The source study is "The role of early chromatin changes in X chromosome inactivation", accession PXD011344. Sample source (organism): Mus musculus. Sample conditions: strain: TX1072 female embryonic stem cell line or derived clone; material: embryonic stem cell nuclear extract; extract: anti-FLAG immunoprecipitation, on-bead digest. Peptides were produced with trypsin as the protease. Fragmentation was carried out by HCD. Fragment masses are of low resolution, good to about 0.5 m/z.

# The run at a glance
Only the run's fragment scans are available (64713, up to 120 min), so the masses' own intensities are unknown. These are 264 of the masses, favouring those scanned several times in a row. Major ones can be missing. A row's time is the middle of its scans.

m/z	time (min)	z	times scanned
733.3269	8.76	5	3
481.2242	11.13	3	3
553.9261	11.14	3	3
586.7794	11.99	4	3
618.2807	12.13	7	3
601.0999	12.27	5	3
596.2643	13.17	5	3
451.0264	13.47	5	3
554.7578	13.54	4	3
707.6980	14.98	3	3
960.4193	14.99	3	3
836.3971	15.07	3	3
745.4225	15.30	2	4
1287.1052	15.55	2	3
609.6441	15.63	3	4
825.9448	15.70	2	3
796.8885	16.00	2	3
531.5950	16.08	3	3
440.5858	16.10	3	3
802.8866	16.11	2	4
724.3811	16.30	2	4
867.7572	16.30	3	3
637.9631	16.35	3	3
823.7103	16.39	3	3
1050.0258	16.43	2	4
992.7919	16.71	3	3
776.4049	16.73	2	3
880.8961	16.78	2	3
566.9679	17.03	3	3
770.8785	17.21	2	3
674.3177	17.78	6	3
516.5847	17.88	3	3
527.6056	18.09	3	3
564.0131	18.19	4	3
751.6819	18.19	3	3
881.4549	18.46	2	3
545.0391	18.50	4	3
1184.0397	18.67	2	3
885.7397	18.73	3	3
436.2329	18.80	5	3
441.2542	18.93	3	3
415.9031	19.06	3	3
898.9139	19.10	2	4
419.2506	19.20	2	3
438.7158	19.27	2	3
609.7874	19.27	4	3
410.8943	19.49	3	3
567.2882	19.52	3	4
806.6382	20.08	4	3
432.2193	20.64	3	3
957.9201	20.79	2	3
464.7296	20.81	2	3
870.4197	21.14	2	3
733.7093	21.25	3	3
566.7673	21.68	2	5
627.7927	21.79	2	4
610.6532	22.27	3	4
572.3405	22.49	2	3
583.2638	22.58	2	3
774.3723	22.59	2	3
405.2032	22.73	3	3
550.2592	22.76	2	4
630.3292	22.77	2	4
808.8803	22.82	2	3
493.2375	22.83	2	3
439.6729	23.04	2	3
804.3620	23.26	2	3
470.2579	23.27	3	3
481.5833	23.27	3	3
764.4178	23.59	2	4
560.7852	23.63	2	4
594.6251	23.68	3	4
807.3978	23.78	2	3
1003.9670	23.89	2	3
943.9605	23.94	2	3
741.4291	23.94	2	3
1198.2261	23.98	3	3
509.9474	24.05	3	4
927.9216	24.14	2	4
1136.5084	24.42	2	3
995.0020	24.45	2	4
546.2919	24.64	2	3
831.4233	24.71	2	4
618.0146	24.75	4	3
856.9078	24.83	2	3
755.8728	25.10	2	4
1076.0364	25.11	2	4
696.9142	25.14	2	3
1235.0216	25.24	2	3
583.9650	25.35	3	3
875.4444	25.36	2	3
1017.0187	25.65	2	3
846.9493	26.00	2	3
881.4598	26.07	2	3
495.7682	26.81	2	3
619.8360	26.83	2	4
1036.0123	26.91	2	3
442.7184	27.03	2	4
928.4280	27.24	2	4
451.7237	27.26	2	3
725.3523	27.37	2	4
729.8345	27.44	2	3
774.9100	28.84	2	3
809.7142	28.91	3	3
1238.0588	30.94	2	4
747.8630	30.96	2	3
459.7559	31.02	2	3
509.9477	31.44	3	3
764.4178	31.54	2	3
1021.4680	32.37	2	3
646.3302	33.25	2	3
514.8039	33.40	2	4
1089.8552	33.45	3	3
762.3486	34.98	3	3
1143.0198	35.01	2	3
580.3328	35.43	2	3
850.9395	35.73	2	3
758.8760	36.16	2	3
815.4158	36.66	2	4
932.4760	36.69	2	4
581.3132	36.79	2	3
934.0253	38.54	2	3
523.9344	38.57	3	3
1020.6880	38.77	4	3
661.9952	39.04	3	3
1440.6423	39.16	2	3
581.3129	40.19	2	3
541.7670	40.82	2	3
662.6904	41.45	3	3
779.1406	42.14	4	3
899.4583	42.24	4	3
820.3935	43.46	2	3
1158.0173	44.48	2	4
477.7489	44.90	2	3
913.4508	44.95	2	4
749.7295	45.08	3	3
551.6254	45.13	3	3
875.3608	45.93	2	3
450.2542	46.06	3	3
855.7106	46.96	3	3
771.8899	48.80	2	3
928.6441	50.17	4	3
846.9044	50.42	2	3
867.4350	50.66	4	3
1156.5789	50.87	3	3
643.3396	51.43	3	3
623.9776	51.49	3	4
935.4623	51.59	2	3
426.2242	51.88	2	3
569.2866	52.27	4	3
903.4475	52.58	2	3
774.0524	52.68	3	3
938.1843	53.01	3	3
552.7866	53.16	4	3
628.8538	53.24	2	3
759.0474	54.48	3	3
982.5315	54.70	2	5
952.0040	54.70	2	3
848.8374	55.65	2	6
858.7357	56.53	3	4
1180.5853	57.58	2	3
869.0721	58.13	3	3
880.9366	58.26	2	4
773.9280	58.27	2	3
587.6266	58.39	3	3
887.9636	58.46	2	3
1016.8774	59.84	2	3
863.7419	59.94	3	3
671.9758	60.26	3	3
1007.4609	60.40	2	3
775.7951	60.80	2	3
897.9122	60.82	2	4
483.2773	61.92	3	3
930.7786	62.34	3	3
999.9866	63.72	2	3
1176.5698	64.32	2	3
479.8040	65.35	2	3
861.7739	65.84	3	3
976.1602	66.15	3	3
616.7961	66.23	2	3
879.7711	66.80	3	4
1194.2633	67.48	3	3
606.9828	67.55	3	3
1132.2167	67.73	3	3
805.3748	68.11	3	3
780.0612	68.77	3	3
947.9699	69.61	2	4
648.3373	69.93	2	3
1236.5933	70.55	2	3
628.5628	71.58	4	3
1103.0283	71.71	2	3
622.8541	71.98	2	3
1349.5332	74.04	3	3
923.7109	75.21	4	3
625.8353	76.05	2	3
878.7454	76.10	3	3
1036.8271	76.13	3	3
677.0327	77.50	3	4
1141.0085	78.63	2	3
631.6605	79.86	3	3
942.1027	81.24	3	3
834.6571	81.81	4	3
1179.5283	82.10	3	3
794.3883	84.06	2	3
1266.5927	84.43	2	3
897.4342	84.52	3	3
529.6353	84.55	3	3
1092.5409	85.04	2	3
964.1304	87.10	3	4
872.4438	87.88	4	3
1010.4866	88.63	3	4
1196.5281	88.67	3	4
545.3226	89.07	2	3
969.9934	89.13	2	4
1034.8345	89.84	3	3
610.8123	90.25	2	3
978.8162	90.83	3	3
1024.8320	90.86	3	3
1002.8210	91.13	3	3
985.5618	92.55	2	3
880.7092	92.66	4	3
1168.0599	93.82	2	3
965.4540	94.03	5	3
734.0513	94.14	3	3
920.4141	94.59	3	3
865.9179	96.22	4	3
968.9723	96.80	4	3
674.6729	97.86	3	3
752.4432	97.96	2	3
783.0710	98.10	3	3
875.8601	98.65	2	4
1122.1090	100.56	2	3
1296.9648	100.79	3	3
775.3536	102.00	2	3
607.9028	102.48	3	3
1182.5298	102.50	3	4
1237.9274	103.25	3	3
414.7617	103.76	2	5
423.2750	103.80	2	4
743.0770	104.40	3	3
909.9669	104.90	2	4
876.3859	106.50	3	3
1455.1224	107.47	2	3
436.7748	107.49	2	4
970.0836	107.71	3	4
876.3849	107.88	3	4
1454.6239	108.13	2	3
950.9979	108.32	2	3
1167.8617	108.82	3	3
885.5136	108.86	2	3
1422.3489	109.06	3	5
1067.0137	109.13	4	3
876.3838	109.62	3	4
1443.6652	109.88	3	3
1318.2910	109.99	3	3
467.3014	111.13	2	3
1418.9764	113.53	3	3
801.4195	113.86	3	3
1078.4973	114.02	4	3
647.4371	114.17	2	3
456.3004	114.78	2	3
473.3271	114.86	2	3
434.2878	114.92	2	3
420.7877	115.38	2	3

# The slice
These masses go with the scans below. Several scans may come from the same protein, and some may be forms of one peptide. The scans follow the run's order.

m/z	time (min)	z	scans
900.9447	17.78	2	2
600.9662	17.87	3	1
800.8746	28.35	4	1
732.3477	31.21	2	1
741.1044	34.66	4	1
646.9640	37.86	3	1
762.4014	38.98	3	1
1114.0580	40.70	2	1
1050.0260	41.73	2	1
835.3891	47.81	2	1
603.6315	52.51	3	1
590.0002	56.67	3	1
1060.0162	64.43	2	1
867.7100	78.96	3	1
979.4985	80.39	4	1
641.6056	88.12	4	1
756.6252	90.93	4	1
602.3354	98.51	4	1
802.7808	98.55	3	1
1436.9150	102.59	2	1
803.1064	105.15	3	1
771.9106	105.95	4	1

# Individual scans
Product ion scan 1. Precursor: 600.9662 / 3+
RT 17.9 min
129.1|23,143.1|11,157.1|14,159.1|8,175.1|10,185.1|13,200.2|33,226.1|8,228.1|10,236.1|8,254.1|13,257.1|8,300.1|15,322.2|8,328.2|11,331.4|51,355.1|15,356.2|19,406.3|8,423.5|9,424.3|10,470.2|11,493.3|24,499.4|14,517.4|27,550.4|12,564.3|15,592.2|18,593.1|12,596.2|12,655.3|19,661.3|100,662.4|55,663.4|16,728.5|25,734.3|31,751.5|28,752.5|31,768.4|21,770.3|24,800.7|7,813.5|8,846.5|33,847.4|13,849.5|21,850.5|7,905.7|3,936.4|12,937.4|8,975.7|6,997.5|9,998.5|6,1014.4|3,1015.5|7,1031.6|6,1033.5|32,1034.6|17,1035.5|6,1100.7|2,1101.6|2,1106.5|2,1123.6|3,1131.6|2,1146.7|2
Suggested sequence: NLQNGQLPSSTPASSGSR
How sure: secure, 99%
Protein: Signal-induced proliferation-associated 1-like protein 3 (Sipa1l3, G3X9J0)
Fragment matches:
m/z 157.1: y1-H2O
m/z 175.1: y1
m/z 200.2: a2
m/z 228.1: b2
m/z 328.2: a3
m/z 331.4: y7²⁺
m/z 356.2: b3
m/z 406.3: y4
m/z 470.2: b4
m/z 493.3: y5
m/z 517.4: y11²⁺
m/z 564.3: y6
m/z 655.3: b6
m/z 661.3: y7
m/z 662.4: y7 isotope
m/z 768.4: b7
m/z 770.3: b16²⁺
m/z 849.5: y9
m/z 850.5: y9 isotope
m/z 936.4: y10
m/z 937.4: y10 isotope
m/z 1015.5: y11-H2O
m/z 1033.5: y11
m/z 1034.6: y11 isotope
m/z 1123.6: b11-NH3
m/z 1146.7: y12

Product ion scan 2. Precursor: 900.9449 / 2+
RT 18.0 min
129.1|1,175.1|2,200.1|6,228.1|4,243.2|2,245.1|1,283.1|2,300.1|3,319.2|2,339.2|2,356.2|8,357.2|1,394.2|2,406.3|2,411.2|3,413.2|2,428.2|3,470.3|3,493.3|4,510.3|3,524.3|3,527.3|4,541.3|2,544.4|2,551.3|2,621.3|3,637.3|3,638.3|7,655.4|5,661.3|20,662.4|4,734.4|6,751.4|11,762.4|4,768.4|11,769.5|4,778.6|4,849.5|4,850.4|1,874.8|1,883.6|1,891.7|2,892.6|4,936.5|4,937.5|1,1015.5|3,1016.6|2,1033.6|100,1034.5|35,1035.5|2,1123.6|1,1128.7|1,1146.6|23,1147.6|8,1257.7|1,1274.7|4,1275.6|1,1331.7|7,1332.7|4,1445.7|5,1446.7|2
Same neutral mass as scan 1, at another charge and at about the same time. Recurring here: scan 1's y1, y4, y5, y7, y9, y10, y11 and y12.
Suggested sequence: NLQNGQLPSSTPASSGSR
How sure: secure, 99%
Protein: Signal-induced proliferation-associated 1-like protein 3 (Sipa1l3, G3X9J0)
Fragment matches:
m/z 175.1: y1
m/z 200.1: a2
m/z 228.1: b2
m/z 319.2: y3
m/z 339.2: b3-NH3
m/z 356.2: b3
m/z 357.2: b3 isotope
m/z 406.3: y4
m/z 470.3: b4
m/z 493.3: y5
m/z 510.3: b5-NH3
m/z 527.3: b5
m/z 637.3: b6-H2O
m/z 638.3: b6-NH3
m/z 655.4: b6
m/z 661.3: y7
m/z 662.4: y7 isotope
m/z 751.4: b7-NH3
m/z 762.4: y8
m/z 768.4: b7
m/z 769.5: b7 isotope
m/z 849.5: y9
m/z 850.4: y9 isotope
m/z 936.5: y10
m/z 937.5: y10 isotope
m/z 1015.5: y11-H2O
m/z 1033.6: y11
m/z 1034.5: y11 isotope
m/z 1146.6: y12
m/z 1147.6: y12 isotope
m/z 1274.7: y13
m/z 1275.6: y13 isotope
m/z 1331.7: y14
m/z 1332.7: y14 isotope
m/z 1445.7: y15
m/z 1446.7: y15 isotope

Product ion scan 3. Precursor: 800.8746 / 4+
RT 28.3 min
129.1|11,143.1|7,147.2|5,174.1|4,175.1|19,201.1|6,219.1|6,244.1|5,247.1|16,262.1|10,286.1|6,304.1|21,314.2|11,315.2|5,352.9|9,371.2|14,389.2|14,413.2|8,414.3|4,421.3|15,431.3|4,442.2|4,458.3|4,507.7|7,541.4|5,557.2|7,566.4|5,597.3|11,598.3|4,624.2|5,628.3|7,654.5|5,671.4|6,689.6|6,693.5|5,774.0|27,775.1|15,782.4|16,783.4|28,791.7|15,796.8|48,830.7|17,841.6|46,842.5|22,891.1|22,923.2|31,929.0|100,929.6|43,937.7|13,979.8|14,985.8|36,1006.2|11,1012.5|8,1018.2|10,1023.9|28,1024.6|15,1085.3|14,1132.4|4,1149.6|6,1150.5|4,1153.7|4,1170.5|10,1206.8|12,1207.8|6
Suggested sequence: MDGIDEQNESAHTLLGGGKDNEVTEEQRK
How sure: secure, 99%
Protein: Centromere-associated protein E (Cenpe, Q6RT24)
Fragment matches:
m/z 129.1: y1-H2O
m/z 147.2: y1
m/z 219.1: a2
m/z 247.1: b2
m/z 304.1: b3
m/z 389.2: a4
m/z 413.2: y3-H2O
m/z 431.3: y3
m/z 624.2: y10²⁺
m/z 774.0: y14²⁺
m/z 796.8: prec-H2O⁴⁺
m/z 830.7: y15²⁺
m/z 841.6: y23-H2O³⁺
m/z 929.0: y25³⁺
m/z 937.7: y17²⁺
m/z 985.8: y27³⁺
m/z 1006.2: y18²⁺
m/z 1023.9: y28³⁺
m/z 1085.3: y20²⁺
m/z 1132.4: y9
m/z 1149.6: y21²⁺
m/z 1206.8: y22²⁺

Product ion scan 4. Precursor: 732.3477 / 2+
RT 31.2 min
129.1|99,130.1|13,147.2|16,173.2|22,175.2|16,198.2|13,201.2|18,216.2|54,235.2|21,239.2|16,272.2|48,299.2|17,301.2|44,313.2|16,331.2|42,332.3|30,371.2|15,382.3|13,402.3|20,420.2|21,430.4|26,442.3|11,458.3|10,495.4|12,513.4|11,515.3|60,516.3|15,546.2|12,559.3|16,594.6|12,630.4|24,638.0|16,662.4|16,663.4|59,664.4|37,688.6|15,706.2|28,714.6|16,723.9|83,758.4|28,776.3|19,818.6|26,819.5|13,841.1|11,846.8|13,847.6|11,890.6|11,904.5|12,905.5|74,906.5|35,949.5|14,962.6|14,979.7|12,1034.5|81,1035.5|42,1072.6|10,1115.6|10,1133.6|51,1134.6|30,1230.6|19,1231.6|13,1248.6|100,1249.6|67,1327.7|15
Suggested sequence: SKDVEFQDGWPR
How sure: secure, 99%
Protein: Signal-induced proliferation-associated 1-like protein 3 (Sipa1l3, G3X9J0)
Fragment matches:
m/z 175.2: y1
m/z 198.2: b2-H2O
m/z 216.2: b2
m/z 272.2: y2
m/z 313.2: b3-H2O
m/z 331.2: b3
m/z 402.3: a4
m/z 458.3: y3
m/z 515.3: y4
m/z 516.3: y4 isotope
m/z 559.3: b5
m/z 630.4: y5
m/z 706.2: b6
m/z 758.4: y6
m/z 905.5: y7
m/z 906.5: y7 isotope
m/z 949.5: b8
m/z 1034.5: y8
m/z 1035.5: y8 isotope
m/z 1115.6: y9-H2O
m/z 1133.6: y9
m/z 1134.6: y9 isotope
m/z 1230.6: y10-H2O
m/z 1248.6: y10
m/z 1249.6: y10 isotope

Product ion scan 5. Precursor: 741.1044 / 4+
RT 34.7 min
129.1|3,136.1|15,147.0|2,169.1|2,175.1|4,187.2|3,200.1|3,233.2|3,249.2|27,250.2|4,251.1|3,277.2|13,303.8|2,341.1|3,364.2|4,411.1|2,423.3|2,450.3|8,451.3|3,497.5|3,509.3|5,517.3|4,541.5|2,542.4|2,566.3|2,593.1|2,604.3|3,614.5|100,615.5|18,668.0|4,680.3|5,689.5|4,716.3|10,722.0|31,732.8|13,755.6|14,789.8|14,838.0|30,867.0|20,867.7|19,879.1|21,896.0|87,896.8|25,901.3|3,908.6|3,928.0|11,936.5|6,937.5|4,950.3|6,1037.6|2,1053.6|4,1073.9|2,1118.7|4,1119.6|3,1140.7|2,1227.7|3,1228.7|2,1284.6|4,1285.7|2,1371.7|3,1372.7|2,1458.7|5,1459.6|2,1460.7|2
Suggested sequence: LYSSGSCTPPGLVGGSRDPPRQPSDMGSR
How sure: probable, 90%
Protein: Signal-induced proliferation-associated 1-like protein 3 (Sipa1l3, G3X9J0)
Fragment matches:
m/z 136.1: Y immonium
m/z 175.1: y1
m/z 249.2: a2
m/z 277.2: b2
m/z 364.2: b3
m/z 423.3: a4
m/z 450.3: y4
m/z 517.3: y9²⁺
m/z 614.5: y11²⁺
m/z 722.0: y21³⁺
m/z 732.8: b16²⁺ or b22-H2O³⁺
m/z 755.6: y22³⁺
m/z 789.8: y23³⁺
m/z 838.0: y25³⁺
m/z 867.0: y26³⁺
m/z 867.7: b18²⁺
m/z 896.0: y27³⁺
m/z 950.3: y28³⁺

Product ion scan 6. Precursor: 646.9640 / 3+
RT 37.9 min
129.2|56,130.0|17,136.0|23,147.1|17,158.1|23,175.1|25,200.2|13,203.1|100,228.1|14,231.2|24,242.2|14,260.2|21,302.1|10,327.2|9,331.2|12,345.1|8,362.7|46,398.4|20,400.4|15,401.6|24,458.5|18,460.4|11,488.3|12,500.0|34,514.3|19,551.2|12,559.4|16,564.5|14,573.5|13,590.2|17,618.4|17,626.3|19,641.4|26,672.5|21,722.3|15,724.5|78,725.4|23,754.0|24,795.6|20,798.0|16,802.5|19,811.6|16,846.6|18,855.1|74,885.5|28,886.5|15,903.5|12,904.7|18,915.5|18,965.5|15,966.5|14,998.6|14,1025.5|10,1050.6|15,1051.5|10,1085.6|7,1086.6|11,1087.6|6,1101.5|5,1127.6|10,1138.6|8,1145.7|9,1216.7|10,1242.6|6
Suggested sequence: MVSDYTDEISHTQGDLK
How sure: secure, 99%
Protein: Centromere-associated protein E (Cenpe, Q6RT24)
Fragment matches:
m/z 129.2: y1-H2O
m/z 136.0: Y immonium
m/z 147.1: y1
m/z 203.1: a2
m/z 231.2: b2
m/z 242.2: y2-H2O
m/z 260.2: y2
m/z 331.2: y6²⁺
m/z 500.0: y9²⁺
m/z 564.5: y10²⁺
m/z 672.5: y12²⁺
m/z 754.0: y13²⁺
m/z 811.6: y14²⁺
m/z 855.1: y15²⁺
m/z 885.5: y8
m/z 886.5: y8 isotope
m/z 904.7: y16²⁺
m/z 998.6: y9
m/z 1127.6: y10
m/z 1242.6: y11

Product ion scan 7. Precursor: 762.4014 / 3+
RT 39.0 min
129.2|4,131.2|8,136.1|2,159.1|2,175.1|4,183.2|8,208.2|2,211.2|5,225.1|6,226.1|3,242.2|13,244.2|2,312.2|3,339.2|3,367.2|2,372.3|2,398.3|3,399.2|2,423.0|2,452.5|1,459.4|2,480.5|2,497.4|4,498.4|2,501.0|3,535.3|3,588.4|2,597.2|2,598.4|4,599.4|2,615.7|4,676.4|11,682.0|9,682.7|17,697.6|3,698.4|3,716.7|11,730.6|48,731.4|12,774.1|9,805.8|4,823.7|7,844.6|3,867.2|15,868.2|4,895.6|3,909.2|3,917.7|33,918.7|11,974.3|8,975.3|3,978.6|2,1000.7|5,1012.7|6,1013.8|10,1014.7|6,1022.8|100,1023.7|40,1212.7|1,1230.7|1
Suggested sequence: LQPLTSVDSDNDFVTPKPRR
How sure: secure, 99%
Protein: Condensin complex subunit 1 (Ncapd2, Q8K2Z4)
Fragment matches:
m/z 175.1: y1
m/z 225.1: b2-NH3
m/z 242.2: b2
m/z 339.2: b3
m/z 501.0: y8²⁺
m/z 535.3: b5-H2O
m/z 615.7: y10²⁺
m/z 676.4: y18-H2O³⁺ or y18-NH3³⁺
m/z 682.0: y18³⁺
m/z 716.7: y12²⁺
m/z 774.1: y13²⁺
m/z 823.7: y14²⁺
m/z 867.2: y15²⁺
m/z 917.7: y16²⁺
m/z 974.3: y17²⁺
m/z 1000.7: y8
m/z 1013.8: y18-H2O²⁺
m/z 1022.8: y18²⁺

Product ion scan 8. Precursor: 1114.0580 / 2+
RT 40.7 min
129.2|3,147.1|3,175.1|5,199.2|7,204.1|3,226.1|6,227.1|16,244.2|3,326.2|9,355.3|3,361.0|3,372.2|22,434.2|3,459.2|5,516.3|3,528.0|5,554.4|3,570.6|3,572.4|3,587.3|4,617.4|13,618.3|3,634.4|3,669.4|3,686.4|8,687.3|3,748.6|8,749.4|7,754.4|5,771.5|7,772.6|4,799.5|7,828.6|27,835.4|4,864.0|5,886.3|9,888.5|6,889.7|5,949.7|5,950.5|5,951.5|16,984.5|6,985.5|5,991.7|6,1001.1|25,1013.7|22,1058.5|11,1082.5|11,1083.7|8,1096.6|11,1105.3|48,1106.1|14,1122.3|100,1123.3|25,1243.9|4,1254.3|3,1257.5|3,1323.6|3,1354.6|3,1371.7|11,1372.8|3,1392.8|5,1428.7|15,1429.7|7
Suggested sequence: LIVMDNLGPEQERDTGSPQK
How sure: secure, 99%
Protein: a variant or close relative of Signal-induced proliferation-associated 1-like protein 3 (Sipa1l3, G3X9J0)
Fragment matches:
m/z 129.2: y1-H2O
m/z 147.1: y1
m/z 199.2: a2
m/z 227.1: b2
m/z 326.2: b3
m/z 355.3: y3-NH3
m/z 372.2: y3
m/z 459.2: y4
m/z 516.3: y5
m/z 554.4: b5-H2O
m/z 572.4: b5
m/z 617.4: y6
m/z 618.3: y6 isotope
m/z 669.4: b6-NH3
m/z 686.4: b6
m/z 687.3: b6 isotope
m/z 799.5: b7
m/z 828.6: y15²⁺ or a8
m/z 886.3: y16²⁺
m/z 888.5: y8
m/z 951.5: y17²⁺
m/z 1001.1: y18²⁺
m/z 1082.5: b10
m/z 1083.7: b10 isotope
m/z 1105.3: prec-H2O²⁺
m/z 1354.6: y12-NH3
m/z 1371.7: y12
m/z 1372.8: y12 isotope
m/z 1428.7: y13
m/z 1429.7: y13 isotope

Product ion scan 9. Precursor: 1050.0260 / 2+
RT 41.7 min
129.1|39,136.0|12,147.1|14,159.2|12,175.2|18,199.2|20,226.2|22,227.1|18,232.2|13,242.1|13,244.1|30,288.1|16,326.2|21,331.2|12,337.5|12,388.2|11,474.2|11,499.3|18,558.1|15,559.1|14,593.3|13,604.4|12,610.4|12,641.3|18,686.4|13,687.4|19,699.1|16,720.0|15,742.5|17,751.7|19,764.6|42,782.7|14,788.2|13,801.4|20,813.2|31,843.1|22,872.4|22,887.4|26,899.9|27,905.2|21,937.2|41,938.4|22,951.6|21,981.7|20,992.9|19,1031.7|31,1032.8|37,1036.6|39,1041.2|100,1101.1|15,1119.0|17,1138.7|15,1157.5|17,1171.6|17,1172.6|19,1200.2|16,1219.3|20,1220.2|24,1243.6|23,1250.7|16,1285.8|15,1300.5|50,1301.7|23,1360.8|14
Suggested sequence: LIVMDNLGPEQERDTGSPK
How sure: secure, 99%
Protein: a variant or close relative of Signal-induced proliferation-associated 1-like protein 3 (Sipa1l3, G3X9J0)
Fragment matches:
m/z 129.1: y1-H2O
m/z 147.1: y1
m/z 199.2: a2
m/z 226.2: y2-H2O
m/z 244.1: y2
m/z 326.2: b3
m/z 331.2: y3
m/z 388.2: y4
m/z 604.4: y6
m/z 686.4: b6
m/z 742.5: y7-H2O
m/z 764.6: y14²⁺
m/z 872.4: y8-NH3
m/z 887.4: y16²⁺
m/z 937.2: y17²⁺
m/z 1041.2: prec-H2O²⁺
m/z 1243.6: y11
m/z 1300.5: y12
m/z 1301.7: y12 isotope

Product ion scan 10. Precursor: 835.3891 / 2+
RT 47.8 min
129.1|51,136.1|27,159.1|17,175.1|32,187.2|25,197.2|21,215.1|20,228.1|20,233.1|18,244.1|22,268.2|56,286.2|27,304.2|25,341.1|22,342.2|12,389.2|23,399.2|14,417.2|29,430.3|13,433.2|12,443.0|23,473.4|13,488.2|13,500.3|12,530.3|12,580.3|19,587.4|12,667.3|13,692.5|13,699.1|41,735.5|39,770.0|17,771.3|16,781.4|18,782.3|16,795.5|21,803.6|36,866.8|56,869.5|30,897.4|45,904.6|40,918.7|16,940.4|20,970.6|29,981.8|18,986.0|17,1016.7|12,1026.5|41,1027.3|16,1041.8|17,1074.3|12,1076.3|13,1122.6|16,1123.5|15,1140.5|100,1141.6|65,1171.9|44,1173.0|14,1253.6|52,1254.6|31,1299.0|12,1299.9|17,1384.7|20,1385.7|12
Suggested sequence: ITAMINESTEFEER
How sure: secure, 99%
Protein: Centromere-associated protein E (Cenpe, Q6RT24)
Fragment matches:
m/z 175.1: y1
m/z 187.2: a2
m/z 197.2: b2-H2O
m/z 215.1: b2
m/z 268.2: b3-H2O
m/z 286.2: b3
m/z 304.2: y2
m/z 389.2: a4
m/z 399.2: b4-H2O
m/z 417.2: b4
m/z 433.2: y3
m/z 530.3: b5
m/z 580.3: y4
m/z 770.0: y13-H2O²⁺
m/z 897.4: y7
m/z 1026.5: y8
m/z 1027.3: y8 isotope
m/z 1140.5: y9
m/z 1141.6: y9 isotope
m/z 1253.6: y10
m/z 1254.6: y10 isotope
m/z 1384.7: y11
m/z 1385.7: y11 isotope

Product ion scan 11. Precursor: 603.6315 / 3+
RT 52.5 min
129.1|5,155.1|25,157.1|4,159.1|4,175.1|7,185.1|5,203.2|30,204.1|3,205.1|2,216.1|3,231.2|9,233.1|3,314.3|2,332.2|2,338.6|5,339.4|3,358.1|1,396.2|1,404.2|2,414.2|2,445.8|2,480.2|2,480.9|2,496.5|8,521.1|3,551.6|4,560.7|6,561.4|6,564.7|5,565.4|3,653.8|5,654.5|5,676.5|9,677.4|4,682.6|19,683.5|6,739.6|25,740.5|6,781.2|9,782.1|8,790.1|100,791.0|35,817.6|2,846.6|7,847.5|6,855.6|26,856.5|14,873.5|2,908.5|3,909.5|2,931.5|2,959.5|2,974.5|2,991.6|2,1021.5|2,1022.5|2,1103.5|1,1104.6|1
Suggested sequence: VMTNGWETVDMTLRR
How sure: secure, 99%
Protein: Signal-induced proliferation-associated 1-like protein 3 (Sipa1l3, G3X9J0)
Fragment matches:
m/z 159.1: W immonium
m/z 175.1: y1
m/z 203.2: a2
m/z 231.2: b2
m/z 332.2: b3
m/z 445.8: y7²⁺
m/z 496.5: y8²⁺
m/z 653.8: y10²⁺
m/z 676.5: y5
m/z 677.4: y5 isotope
m/z 682.6: y11²⁺
m/z 739.6: y12²⁺
m/z 781.2: y13-H2O²⁺ or y13-NH3²⁺
m/z 790.1: y13²⁺
m/z 855.6: y14²⁺
m/z 991.6: y8

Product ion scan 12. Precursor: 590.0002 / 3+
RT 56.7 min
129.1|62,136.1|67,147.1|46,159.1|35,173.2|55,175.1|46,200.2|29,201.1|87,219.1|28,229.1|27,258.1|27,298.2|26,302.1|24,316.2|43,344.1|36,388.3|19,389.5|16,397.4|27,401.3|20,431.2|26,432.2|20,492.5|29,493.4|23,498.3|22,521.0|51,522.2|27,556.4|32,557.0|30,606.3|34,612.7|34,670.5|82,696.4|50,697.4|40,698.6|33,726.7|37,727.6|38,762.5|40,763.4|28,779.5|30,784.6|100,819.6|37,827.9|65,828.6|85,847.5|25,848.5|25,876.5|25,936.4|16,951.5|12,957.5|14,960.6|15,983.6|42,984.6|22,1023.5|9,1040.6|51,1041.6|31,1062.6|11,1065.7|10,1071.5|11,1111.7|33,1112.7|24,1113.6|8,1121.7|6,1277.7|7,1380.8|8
Suggested sequence: LSDIDLAGPLQKEIQK
How sure: secure, 99%
Protein: Condensin complex subunit 1 (Ncapd2, Q8K2Z4)
Fragment matches:
m/z 129.1: y1-H2O
m/z 147.1: y1
m/z 173.2: a2
m/z 201.1: b2
m/z 258.1: y2-NH3
m/z 298.2: b3-H2O
m/z 316.2: b3
m/z 388.3: y3
m/z 401.3: a4
m/z 492.5: y8²⁺
m/z 498.3: b10²⁺
m/z 521.0: y9²⁺
m/z 556.4: y10²⁺
m/z 612.7: y11²⁺
m/z 670.5: y12²⁺
m/z 726.7: y13²⁺
m/z 784.6: y14²⁺
m/z 827.9: y15²⁺
m/z 983.6: y8
m/z 984.6: y8 isotope
m/z 1040.6: y9
m/z 1041.6: y9 isotope
m/z 1111.7: y10
m/z 1112.7: y10 isotope
m/z 1380.8: b13

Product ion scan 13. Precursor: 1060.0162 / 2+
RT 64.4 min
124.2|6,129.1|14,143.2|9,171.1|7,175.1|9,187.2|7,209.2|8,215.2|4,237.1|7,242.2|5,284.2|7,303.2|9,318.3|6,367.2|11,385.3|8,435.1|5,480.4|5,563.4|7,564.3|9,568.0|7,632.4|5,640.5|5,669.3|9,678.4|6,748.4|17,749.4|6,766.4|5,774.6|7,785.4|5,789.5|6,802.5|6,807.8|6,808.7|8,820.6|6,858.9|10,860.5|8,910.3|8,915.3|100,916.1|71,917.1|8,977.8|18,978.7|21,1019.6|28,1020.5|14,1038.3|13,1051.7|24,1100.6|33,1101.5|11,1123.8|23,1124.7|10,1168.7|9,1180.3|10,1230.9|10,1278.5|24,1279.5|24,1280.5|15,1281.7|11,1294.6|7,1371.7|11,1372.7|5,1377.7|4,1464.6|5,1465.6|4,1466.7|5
Suggested sequence: (ac)-TTYRPLPNDGVDLAASCGAR
How sure: probable, 90%
Protein: Signal-induced proliferation-associated 1-like protein 3 (Sipa1l3, G3X9J0)
Fragment matches:
m/z 175.1: y1
m/z 303.2: y3
m/z 564.3: y6 or b4
m/z 568.0: y12²⁺
m/z 748.4: y8
m/z 749.4: y8 isotope
m/z 774.6: b6
m/z 1019.6: y11
m/z 1020.5: y11 isotope
m/z 1100.6: b9
m/z 1101.5: b9 isotope
m/z 1371.7: b12
m/z 1372.7: b12 isotope
m/z 1466.7: b13-H2O

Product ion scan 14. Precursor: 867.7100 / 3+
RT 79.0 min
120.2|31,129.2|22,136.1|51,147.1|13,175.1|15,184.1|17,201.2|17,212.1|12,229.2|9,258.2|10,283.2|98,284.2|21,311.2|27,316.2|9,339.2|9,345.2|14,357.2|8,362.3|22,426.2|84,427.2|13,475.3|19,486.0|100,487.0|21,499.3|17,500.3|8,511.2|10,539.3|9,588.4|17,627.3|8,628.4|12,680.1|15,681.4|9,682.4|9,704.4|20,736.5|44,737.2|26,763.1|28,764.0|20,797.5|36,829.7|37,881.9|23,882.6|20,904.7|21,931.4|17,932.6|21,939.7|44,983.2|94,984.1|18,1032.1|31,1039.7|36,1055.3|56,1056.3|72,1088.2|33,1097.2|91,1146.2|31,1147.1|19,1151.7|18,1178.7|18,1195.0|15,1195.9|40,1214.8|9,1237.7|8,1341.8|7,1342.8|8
Suggested sequence: none found

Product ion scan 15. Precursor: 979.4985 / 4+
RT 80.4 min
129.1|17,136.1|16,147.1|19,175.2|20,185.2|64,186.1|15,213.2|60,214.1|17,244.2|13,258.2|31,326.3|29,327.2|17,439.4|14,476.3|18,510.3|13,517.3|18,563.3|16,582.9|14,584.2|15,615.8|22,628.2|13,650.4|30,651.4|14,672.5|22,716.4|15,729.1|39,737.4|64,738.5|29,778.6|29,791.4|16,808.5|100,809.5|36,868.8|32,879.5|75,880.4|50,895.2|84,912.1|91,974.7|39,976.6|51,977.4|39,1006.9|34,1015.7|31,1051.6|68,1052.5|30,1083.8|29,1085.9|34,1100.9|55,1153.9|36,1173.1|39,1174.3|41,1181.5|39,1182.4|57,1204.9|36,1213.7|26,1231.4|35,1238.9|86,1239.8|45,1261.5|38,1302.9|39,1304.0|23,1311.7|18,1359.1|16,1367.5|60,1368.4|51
Suggested sequence: no confident match

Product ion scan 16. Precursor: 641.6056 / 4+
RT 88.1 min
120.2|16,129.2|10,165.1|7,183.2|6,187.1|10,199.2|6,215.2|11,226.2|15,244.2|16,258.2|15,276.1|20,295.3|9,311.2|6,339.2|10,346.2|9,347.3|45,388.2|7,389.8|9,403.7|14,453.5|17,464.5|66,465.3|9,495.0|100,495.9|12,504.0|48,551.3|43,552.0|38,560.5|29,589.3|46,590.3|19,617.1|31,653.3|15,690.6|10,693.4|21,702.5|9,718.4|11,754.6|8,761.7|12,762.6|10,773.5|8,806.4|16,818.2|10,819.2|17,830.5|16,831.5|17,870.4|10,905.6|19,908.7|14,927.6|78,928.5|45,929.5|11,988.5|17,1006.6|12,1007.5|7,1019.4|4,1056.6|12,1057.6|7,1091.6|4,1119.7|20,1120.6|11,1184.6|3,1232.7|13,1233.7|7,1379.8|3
Suggested sequence: RHIGNDIVTIIFQEPGALPFTPK
How sure: secure, 99%
Protein: Signal-induced proliferation-associated 1-like protein 3 (Sipa1l3, G3X9J0)
Fragment matches:
m/z 120.2: F immonium
m/z 129.2: a1 or y1-H2O
m/z 226.2: y2-H2O
m/z 244.2: y2
m/z 276.1: b2-H2O
m/z 295.3: y5²⁺
m/z 347.3: b6²⁺
m/z 403.7: b7²⁺
m/z 453.5: b8²⁺
m/z 464.5: y9²⁺ or b4
m/z 504.0: b9²⁺
m/z 560.5: b10²⁺
m/z 589.3: y5
m/z 590.3: y5 isotope
m/z 617.1: b11²⁺
m/z 690.6: b12²⁺
m/z 693.4: b6
m/z 702.5: y6
m/z 754.6: b13²⁺
m/z 773.5: y7
m/z 806.4: b7
m/z 819.2: b14²⁺
m/z 830.5: y8
m/z 905.6: b8
m/z 927.6: y9
m/z 928.5: y9 isotope
m/z 988.5: b9-H2O or b18²⁺
m/z 1006.6: b9
m/z 1007.5: b9 isotope
m/z 1056.6: y10
m/z 1057.6: y10 isotope
m/z 1091.6: a10
m/z 1119.7: b10
m/z 1120.6: b10 isotope
m/z 1184.6: y11
m/z 1232.7: b11
m/z 1233.7: b11 isotope
m/z 1379.8: b12

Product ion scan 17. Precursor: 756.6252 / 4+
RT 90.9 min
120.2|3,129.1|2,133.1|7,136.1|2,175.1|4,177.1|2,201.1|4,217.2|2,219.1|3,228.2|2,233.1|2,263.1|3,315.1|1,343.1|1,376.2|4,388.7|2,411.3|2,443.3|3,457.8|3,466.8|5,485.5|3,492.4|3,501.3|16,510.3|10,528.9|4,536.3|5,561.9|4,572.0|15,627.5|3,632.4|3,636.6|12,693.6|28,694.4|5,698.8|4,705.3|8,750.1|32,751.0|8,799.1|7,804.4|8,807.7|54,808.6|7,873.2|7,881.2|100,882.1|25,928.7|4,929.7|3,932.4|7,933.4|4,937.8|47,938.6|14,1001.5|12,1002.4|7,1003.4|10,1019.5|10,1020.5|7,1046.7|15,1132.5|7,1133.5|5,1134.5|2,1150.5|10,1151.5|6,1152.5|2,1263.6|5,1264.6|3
Suggested sequence: SFAHFDVQSMLFDLNEAAANRVSVAQR
How sure: secure, 99%
Protein: Signal-induced proliferation-associated 1-like protein 3 (Sipa1l3, G3X9J0)
Fragment matches:
m/z 120.2: F immonium
m/z 175.1: y1
m/z 217.2: b2-H2O
m/z 443.3: b4
m/z 466.8: b8²⁺
m/z 510.3: b9²⁺
m/z 536.3: y10²⁺
m/z 572.0: y11²⁺
m/z 632.4: b11²⁺
m/z 636.6: y12²⁺
m/z 693.6: y13²⁺
m/z 705.3: b6
m/z 750.1: y14²⁺
m/z 804.4: b7
m/z 807.7: y15²⁺
m/z 881.2: y16²⁺
m/z 932.4: b8
m/z 933.4: b8 isotope
m/z 937.8: y17²⁺
m/z 1001.5: b9-H2O
m/z 1003.4: y18²⁺ or b18-H2O²⁺
m/z 1019.5: b9
m/z 1020.5: b9 isotope
m/z 1046.7: y19²⁺
m/z 1132.5: b10-H2O
m/z 1150.5: b10
m/z 1151.5: b10 isotope
m/z 1263.6: b11
m/z 1264.6: b11 isotope

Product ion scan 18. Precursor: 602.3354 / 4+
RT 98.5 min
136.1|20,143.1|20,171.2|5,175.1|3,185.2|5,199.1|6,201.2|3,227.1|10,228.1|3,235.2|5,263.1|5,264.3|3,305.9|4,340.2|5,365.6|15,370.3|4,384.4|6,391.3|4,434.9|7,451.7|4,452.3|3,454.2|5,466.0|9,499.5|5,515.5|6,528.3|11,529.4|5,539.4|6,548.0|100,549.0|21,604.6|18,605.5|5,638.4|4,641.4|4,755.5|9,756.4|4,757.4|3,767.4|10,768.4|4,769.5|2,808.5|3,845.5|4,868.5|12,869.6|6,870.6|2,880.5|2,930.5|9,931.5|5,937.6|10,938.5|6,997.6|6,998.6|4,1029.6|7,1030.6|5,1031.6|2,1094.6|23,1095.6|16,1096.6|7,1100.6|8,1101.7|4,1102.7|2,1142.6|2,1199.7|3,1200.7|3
Suggested sequence: GLPLKDALEYVIPELNIHCLR
How sure: secure, 99%
Protein: Signal-induced proliferation-associated 1-like protein 3 (Sipa1l3, G3X9J0)
Fragment matches:
m/z 136.1: Y immonium
m/z 143.1: a2
m/z 171.2: b2
m/z 175.1: y1
m/z 391.3: y3
m/z 434.9: y7²⁺
m/z 528.3: y4
m/z 529.4: y4 isotope
m/z 548.0: y9²⁺
m/z 604.6: y10²⁺
m/z 641.4: y5
m/z 755.5: y6
m/z 756.4: y6 isotope
m/z 808.5: b8
m/z 868.5: y7
m/z 869.6: y7 isotope
m/z 937.6: b9
m/z 938.5: b9 isotope
m/z 997.6: y8
m/z 998.6: y8 isotope
m/z 1094.6: y9
m/z 1095.6: y9 isotope
m/z 1100.6: b10
m/z 1101.7: b10 isotope
m/z 1199.7: b11
m/z 1200.7: b11 isotope

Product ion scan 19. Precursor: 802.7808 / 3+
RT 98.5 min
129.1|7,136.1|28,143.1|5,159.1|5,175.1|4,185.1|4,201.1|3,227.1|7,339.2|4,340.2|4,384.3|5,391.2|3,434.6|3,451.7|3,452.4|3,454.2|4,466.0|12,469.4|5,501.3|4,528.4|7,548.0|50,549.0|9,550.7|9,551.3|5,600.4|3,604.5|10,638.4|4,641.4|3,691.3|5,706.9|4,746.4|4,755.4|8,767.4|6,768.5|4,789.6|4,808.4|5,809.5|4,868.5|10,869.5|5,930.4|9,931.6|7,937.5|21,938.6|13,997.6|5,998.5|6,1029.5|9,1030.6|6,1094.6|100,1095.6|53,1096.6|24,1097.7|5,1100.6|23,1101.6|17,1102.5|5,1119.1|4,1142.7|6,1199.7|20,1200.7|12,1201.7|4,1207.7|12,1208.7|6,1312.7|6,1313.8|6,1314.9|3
Same neutral mass as scan 18, in a different charge state and at about the same time. Shared peaks include that scan's y4, y5, y6, y7, y8, y9, y9²⁺ and y10²⁺.
Suggested sequence: GLPLKDALEYVIPELNIHCLR
How sure: secure, 99%
Protein: Signal-induced proliferation-associated 1-like protein 3 (Sipa1l3, G3X9J0)
Fragment matches:
m/z 136.1: Y immonium
m/z 143.1: a2
m/z 175.1: y1
m/z 391.2: y3
m/z 469.4: b9²⁺
m/z 528.4: y4
m/z 548.0: y9²⁺
m/z 550.7: b10²⁺
m/z 600.4: b11²⁺
m/z 604.5: y10²⁺
m/z 641.4: y5
m/z 755.4: y6
m/z 808.4: b8
m/z 868.5: y7
m/z 869.5: y7 isotope
m/z 937.5: b9
m/z 938.6: b9 isotope
m/z 997.6: y8
m/z 1094.6: y9
m/z 1095.6: y9 isotope
m/z 1100.6: b10
m/z 1101.6: b10 isotope
m/z 1199.7: b11
m/z 1200.7: b11 isotope
m/z 1207.7: y10
m/z 1208.7: y10 isotope
m/z 1312.7: b12
m/z 1313.8: b12 isotope

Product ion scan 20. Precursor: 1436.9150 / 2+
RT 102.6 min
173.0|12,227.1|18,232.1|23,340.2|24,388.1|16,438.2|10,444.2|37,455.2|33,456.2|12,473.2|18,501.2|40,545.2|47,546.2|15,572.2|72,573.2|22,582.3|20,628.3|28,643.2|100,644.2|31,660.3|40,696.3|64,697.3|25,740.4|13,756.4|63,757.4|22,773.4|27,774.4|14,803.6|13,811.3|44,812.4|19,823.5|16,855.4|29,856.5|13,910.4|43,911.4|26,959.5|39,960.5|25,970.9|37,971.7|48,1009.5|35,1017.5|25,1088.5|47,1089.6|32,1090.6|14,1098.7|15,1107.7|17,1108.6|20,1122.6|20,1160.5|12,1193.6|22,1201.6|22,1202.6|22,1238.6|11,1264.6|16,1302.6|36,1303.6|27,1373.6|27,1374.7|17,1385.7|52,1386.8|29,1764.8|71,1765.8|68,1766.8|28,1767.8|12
Suggested sequence: unknown

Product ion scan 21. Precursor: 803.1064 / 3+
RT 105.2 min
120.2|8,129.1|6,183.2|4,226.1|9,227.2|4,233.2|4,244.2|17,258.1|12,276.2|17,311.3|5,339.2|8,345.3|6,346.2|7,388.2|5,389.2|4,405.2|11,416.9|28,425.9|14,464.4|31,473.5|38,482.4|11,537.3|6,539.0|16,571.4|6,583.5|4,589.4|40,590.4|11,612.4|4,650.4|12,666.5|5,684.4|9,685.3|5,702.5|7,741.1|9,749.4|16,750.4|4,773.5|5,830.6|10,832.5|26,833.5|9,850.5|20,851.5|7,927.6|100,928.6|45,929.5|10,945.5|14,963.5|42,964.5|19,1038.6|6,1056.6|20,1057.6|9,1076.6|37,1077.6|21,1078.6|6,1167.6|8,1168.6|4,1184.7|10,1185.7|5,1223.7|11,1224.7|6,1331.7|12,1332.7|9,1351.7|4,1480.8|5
Relative to scan 16, this peptide measures about 156.10 Da lighter. Recurring here: scan 16's y2, y5, y6, y7, y8, y9, y10 and y11. Shifted by that mass, divided by the ion's charge: that scan's b6 to 537.3 (b5 here), b7 to 650.4 (b6 here), b8 to 749.4 (b7 here), b9 to 850.5 (b8 here), b9²⁺ to 425.9 (b8²⁺ here).
Suggested sequence: HIGNDIVTIIFQEPGALPFTPK
How sure: secure, 99%
Protein: Signal-induced proliferation-associated 1-like protein 3 (Sipa1l3, G3X9J0)
Fragment matches:
m/z 120.2: F immonium
m/z 129.1: y1-H2O
m/z 226.1: y2-H2O
m/z 233.2: b2-H2O
m/z 244.2: y2
m/z 345.3: y3
m/z 405.2: b4-NH3
m/z 416.9: b8-H2O²⁺
m/z 425.9: b8²⁺
m/z 464.4: y9²⁺
m/z 473.5: b9-H2O²⁺
m/z 482.4: b9²⁺
m/z 537.3: b5
m/z 539.0: b10²⁺
m/z 571.4: y5-H2O
m/z 589.4: y5
m/z 590.4: y5 isotope
m/z 612.4: b11²⁺
m/z 650.4: b6
m/z 666.5: y12²⁺
m/z 684.4: y6-H2O
m/z 685.3: y6-H2O isotope
m/z 702.5: y6
m/z 741.1: b13²⁺
m/z 749.4: b7
m/z 750.4: b7 isotope
m/z 773.5: y7
m/z 830.6: y8
m/z 832.5: b8-H2O
m/z 833.5: b8-H2O isotope
m/z 850.5: b8
m/z 851.5: b8 isotope
m/z 927.6: y9
m/z 928.6: y9 isotope
m/z 945.5: b9-H2O
m/z 963.5: b9
m/z 964.5: b9 isotope
m/z 1038.6: y10-H2O
m/z 1056.6: y10
m/z 1057.6: y10 isotope
m/z 1076.6: b10
m/z 1077.6: b10 isotope
m/z 1167.6: y11-NH3
m/z 1168.6: y11-NH3 isotope
m/z 1184.7: y11
m/z 1185.7: y11 isotope
m/z 1223.7: b11
m/z 1224.7: b11 isotope
m/z 1331.7: y12
m/z 1332.7: y12 isotope
m/z 1351.7: b12
m/z 1480.8: b13

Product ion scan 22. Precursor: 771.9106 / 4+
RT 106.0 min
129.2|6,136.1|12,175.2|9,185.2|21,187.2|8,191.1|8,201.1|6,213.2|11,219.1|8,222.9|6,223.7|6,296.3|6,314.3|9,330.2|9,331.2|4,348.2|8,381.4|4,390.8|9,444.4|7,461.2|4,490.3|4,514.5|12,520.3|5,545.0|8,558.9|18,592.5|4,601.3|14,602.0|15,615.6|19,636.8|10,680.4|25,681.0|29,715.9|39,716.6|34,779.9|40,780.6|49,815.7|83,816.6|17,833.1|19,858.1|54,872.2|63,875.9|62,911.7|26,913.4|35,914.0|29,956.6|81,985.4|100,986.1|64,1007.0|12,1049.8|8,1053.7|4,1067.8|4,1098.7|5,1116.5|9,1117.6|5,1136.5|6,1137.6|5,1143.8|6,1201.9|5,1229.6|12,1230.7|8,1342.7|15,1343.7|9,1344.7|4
Suggested sequence: MSELEQLRELLLAQASALQNAESDRLR
How sure: secure, 99%
Protein: Centromere-associated protein E (Cenpe, Q6RT24)
Fragment matches:
m/z 175.2: y1
m/z 191.1: a2
m/z 201.1: b2-H2O
m/z 219.1: b2
m/z 222.9: y3²⁺
m/z 330.2: b3-H2O
m/z 348.2: b3
m/z 444.4: y3
m/z 461.2: b4
m/z 520.3: y14³⁺
m/z 545.0: y9²⁺
m/z 558.9: b9²⁺
m/z 601.3: y10²⁺
m/z 615.6: b10²⁺
m/z 636.8: y11²⁺
m/z 680.4: y12²⁺
m/z 715.9: y13²⁺
m/z 779.9: y14²⁺
m/z 815.7: y15²⁺
m/z 872.2: y16²⁺
m/z 875.9: y23³⁺
m/z 913.4: y24³⁺
m/z 956.6: y25³⁺
m/z 985.4: y18²⁺ or y26³⁺
m/z 1049.8: y19²⁺
m/z 1098.7: b9-H2O
m/z 1116.5: b9
m/z 1117.6: b9 isotope
m/z 1229.6: b10
m/z 1230.7: b10 isotope
m/z 1342.7: b11
m/z 1343.7: b11 isotope

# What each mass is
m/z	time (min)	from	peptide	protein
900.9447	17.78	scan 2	NLQNGQLPSSTPASSGSR	Sipa1l3
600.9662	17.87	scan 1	NLQNGQLPSSTPASSGSR	Sipa1l3
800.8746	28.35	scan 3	MDGIDEQNESAHTLLGGGKDNEVTEEQRK	Cenpe
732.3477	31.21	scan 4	SKDVEFQDGWPR	Sipa1l3
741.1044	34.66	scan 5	LYSSGSCTPPGLVGGSRDPPRQPSDMGSR	Sipa1l3
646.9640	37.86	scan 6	MVSDYTDEISHTQGDLK	Cenpe
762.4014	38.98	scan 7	LQPLTSVDSDNDFVTPKPRR	Ncapd2
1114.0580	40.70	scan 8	LIVMDNLGPEQERDTGSPQK	a variant or close relative of Sipa1l3
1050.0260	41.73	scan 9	LIVMDNLGPEQERDTGSPK	a variant or close relative of Sipa1l3
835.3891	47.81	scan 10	ITAMINESTEFEER	Cenpe
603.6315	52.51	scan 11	VMTNGWETVDMTLRR	Sipa1l3
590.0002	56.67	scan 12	LSDIDLAGPLQKEIQK	Ncapd2
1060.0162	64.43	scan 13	(ac)-TTYRPLPNDGVDLAASCGAR	Sipa1l3
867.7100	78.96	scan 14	no label	-
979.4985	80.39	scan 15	no label	-
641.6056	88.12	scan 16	RHIGNDIVTIIFQEPGALPFTPK	Sipa1l3
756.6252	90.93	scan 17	SFAHFDVQSMLFDLNEAAANRVSVAQR	Sipa1l3
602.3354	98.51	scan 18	GLPLKDALEYVIPELNIHCLR	Sipa1l3
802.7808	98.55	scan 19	GLPLKDALEYVIPELNIHCLR	Sipa1l3
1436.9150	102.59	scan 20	no label	-
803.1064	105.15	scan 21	HIGNDIVTIIFQEPGALPFTPK	Sipa1l3
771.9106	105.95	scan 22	MSELEQLRELLLAQASALQNAESDRLR	Cenpe

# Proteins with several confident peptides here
- Scans 1, 2, 4, 5, 8, 9, 11, 13, 16, 17, 18, 19 and 21: 11 peptides of Signal-induced proliferation-associated 1-like protein 3 (Sipa1l3, G3X9J0) or of its close relatives.
- Scans 3, 6, 10 and 22: 4 peptides of Centromere-associated protein E (Cenpe, Q6RT24). These scans cover residues 1011-1039, 1448-1474, 1644-1660 and 2142-2155 of its 2474 residues.
- Scans 7 and 12: 2 peptides of Condensin complex subunit 1 (Ncapd2, Q8K2Z4). These scans cover residues 441-456 and 1315-1334 of its 1392 residues.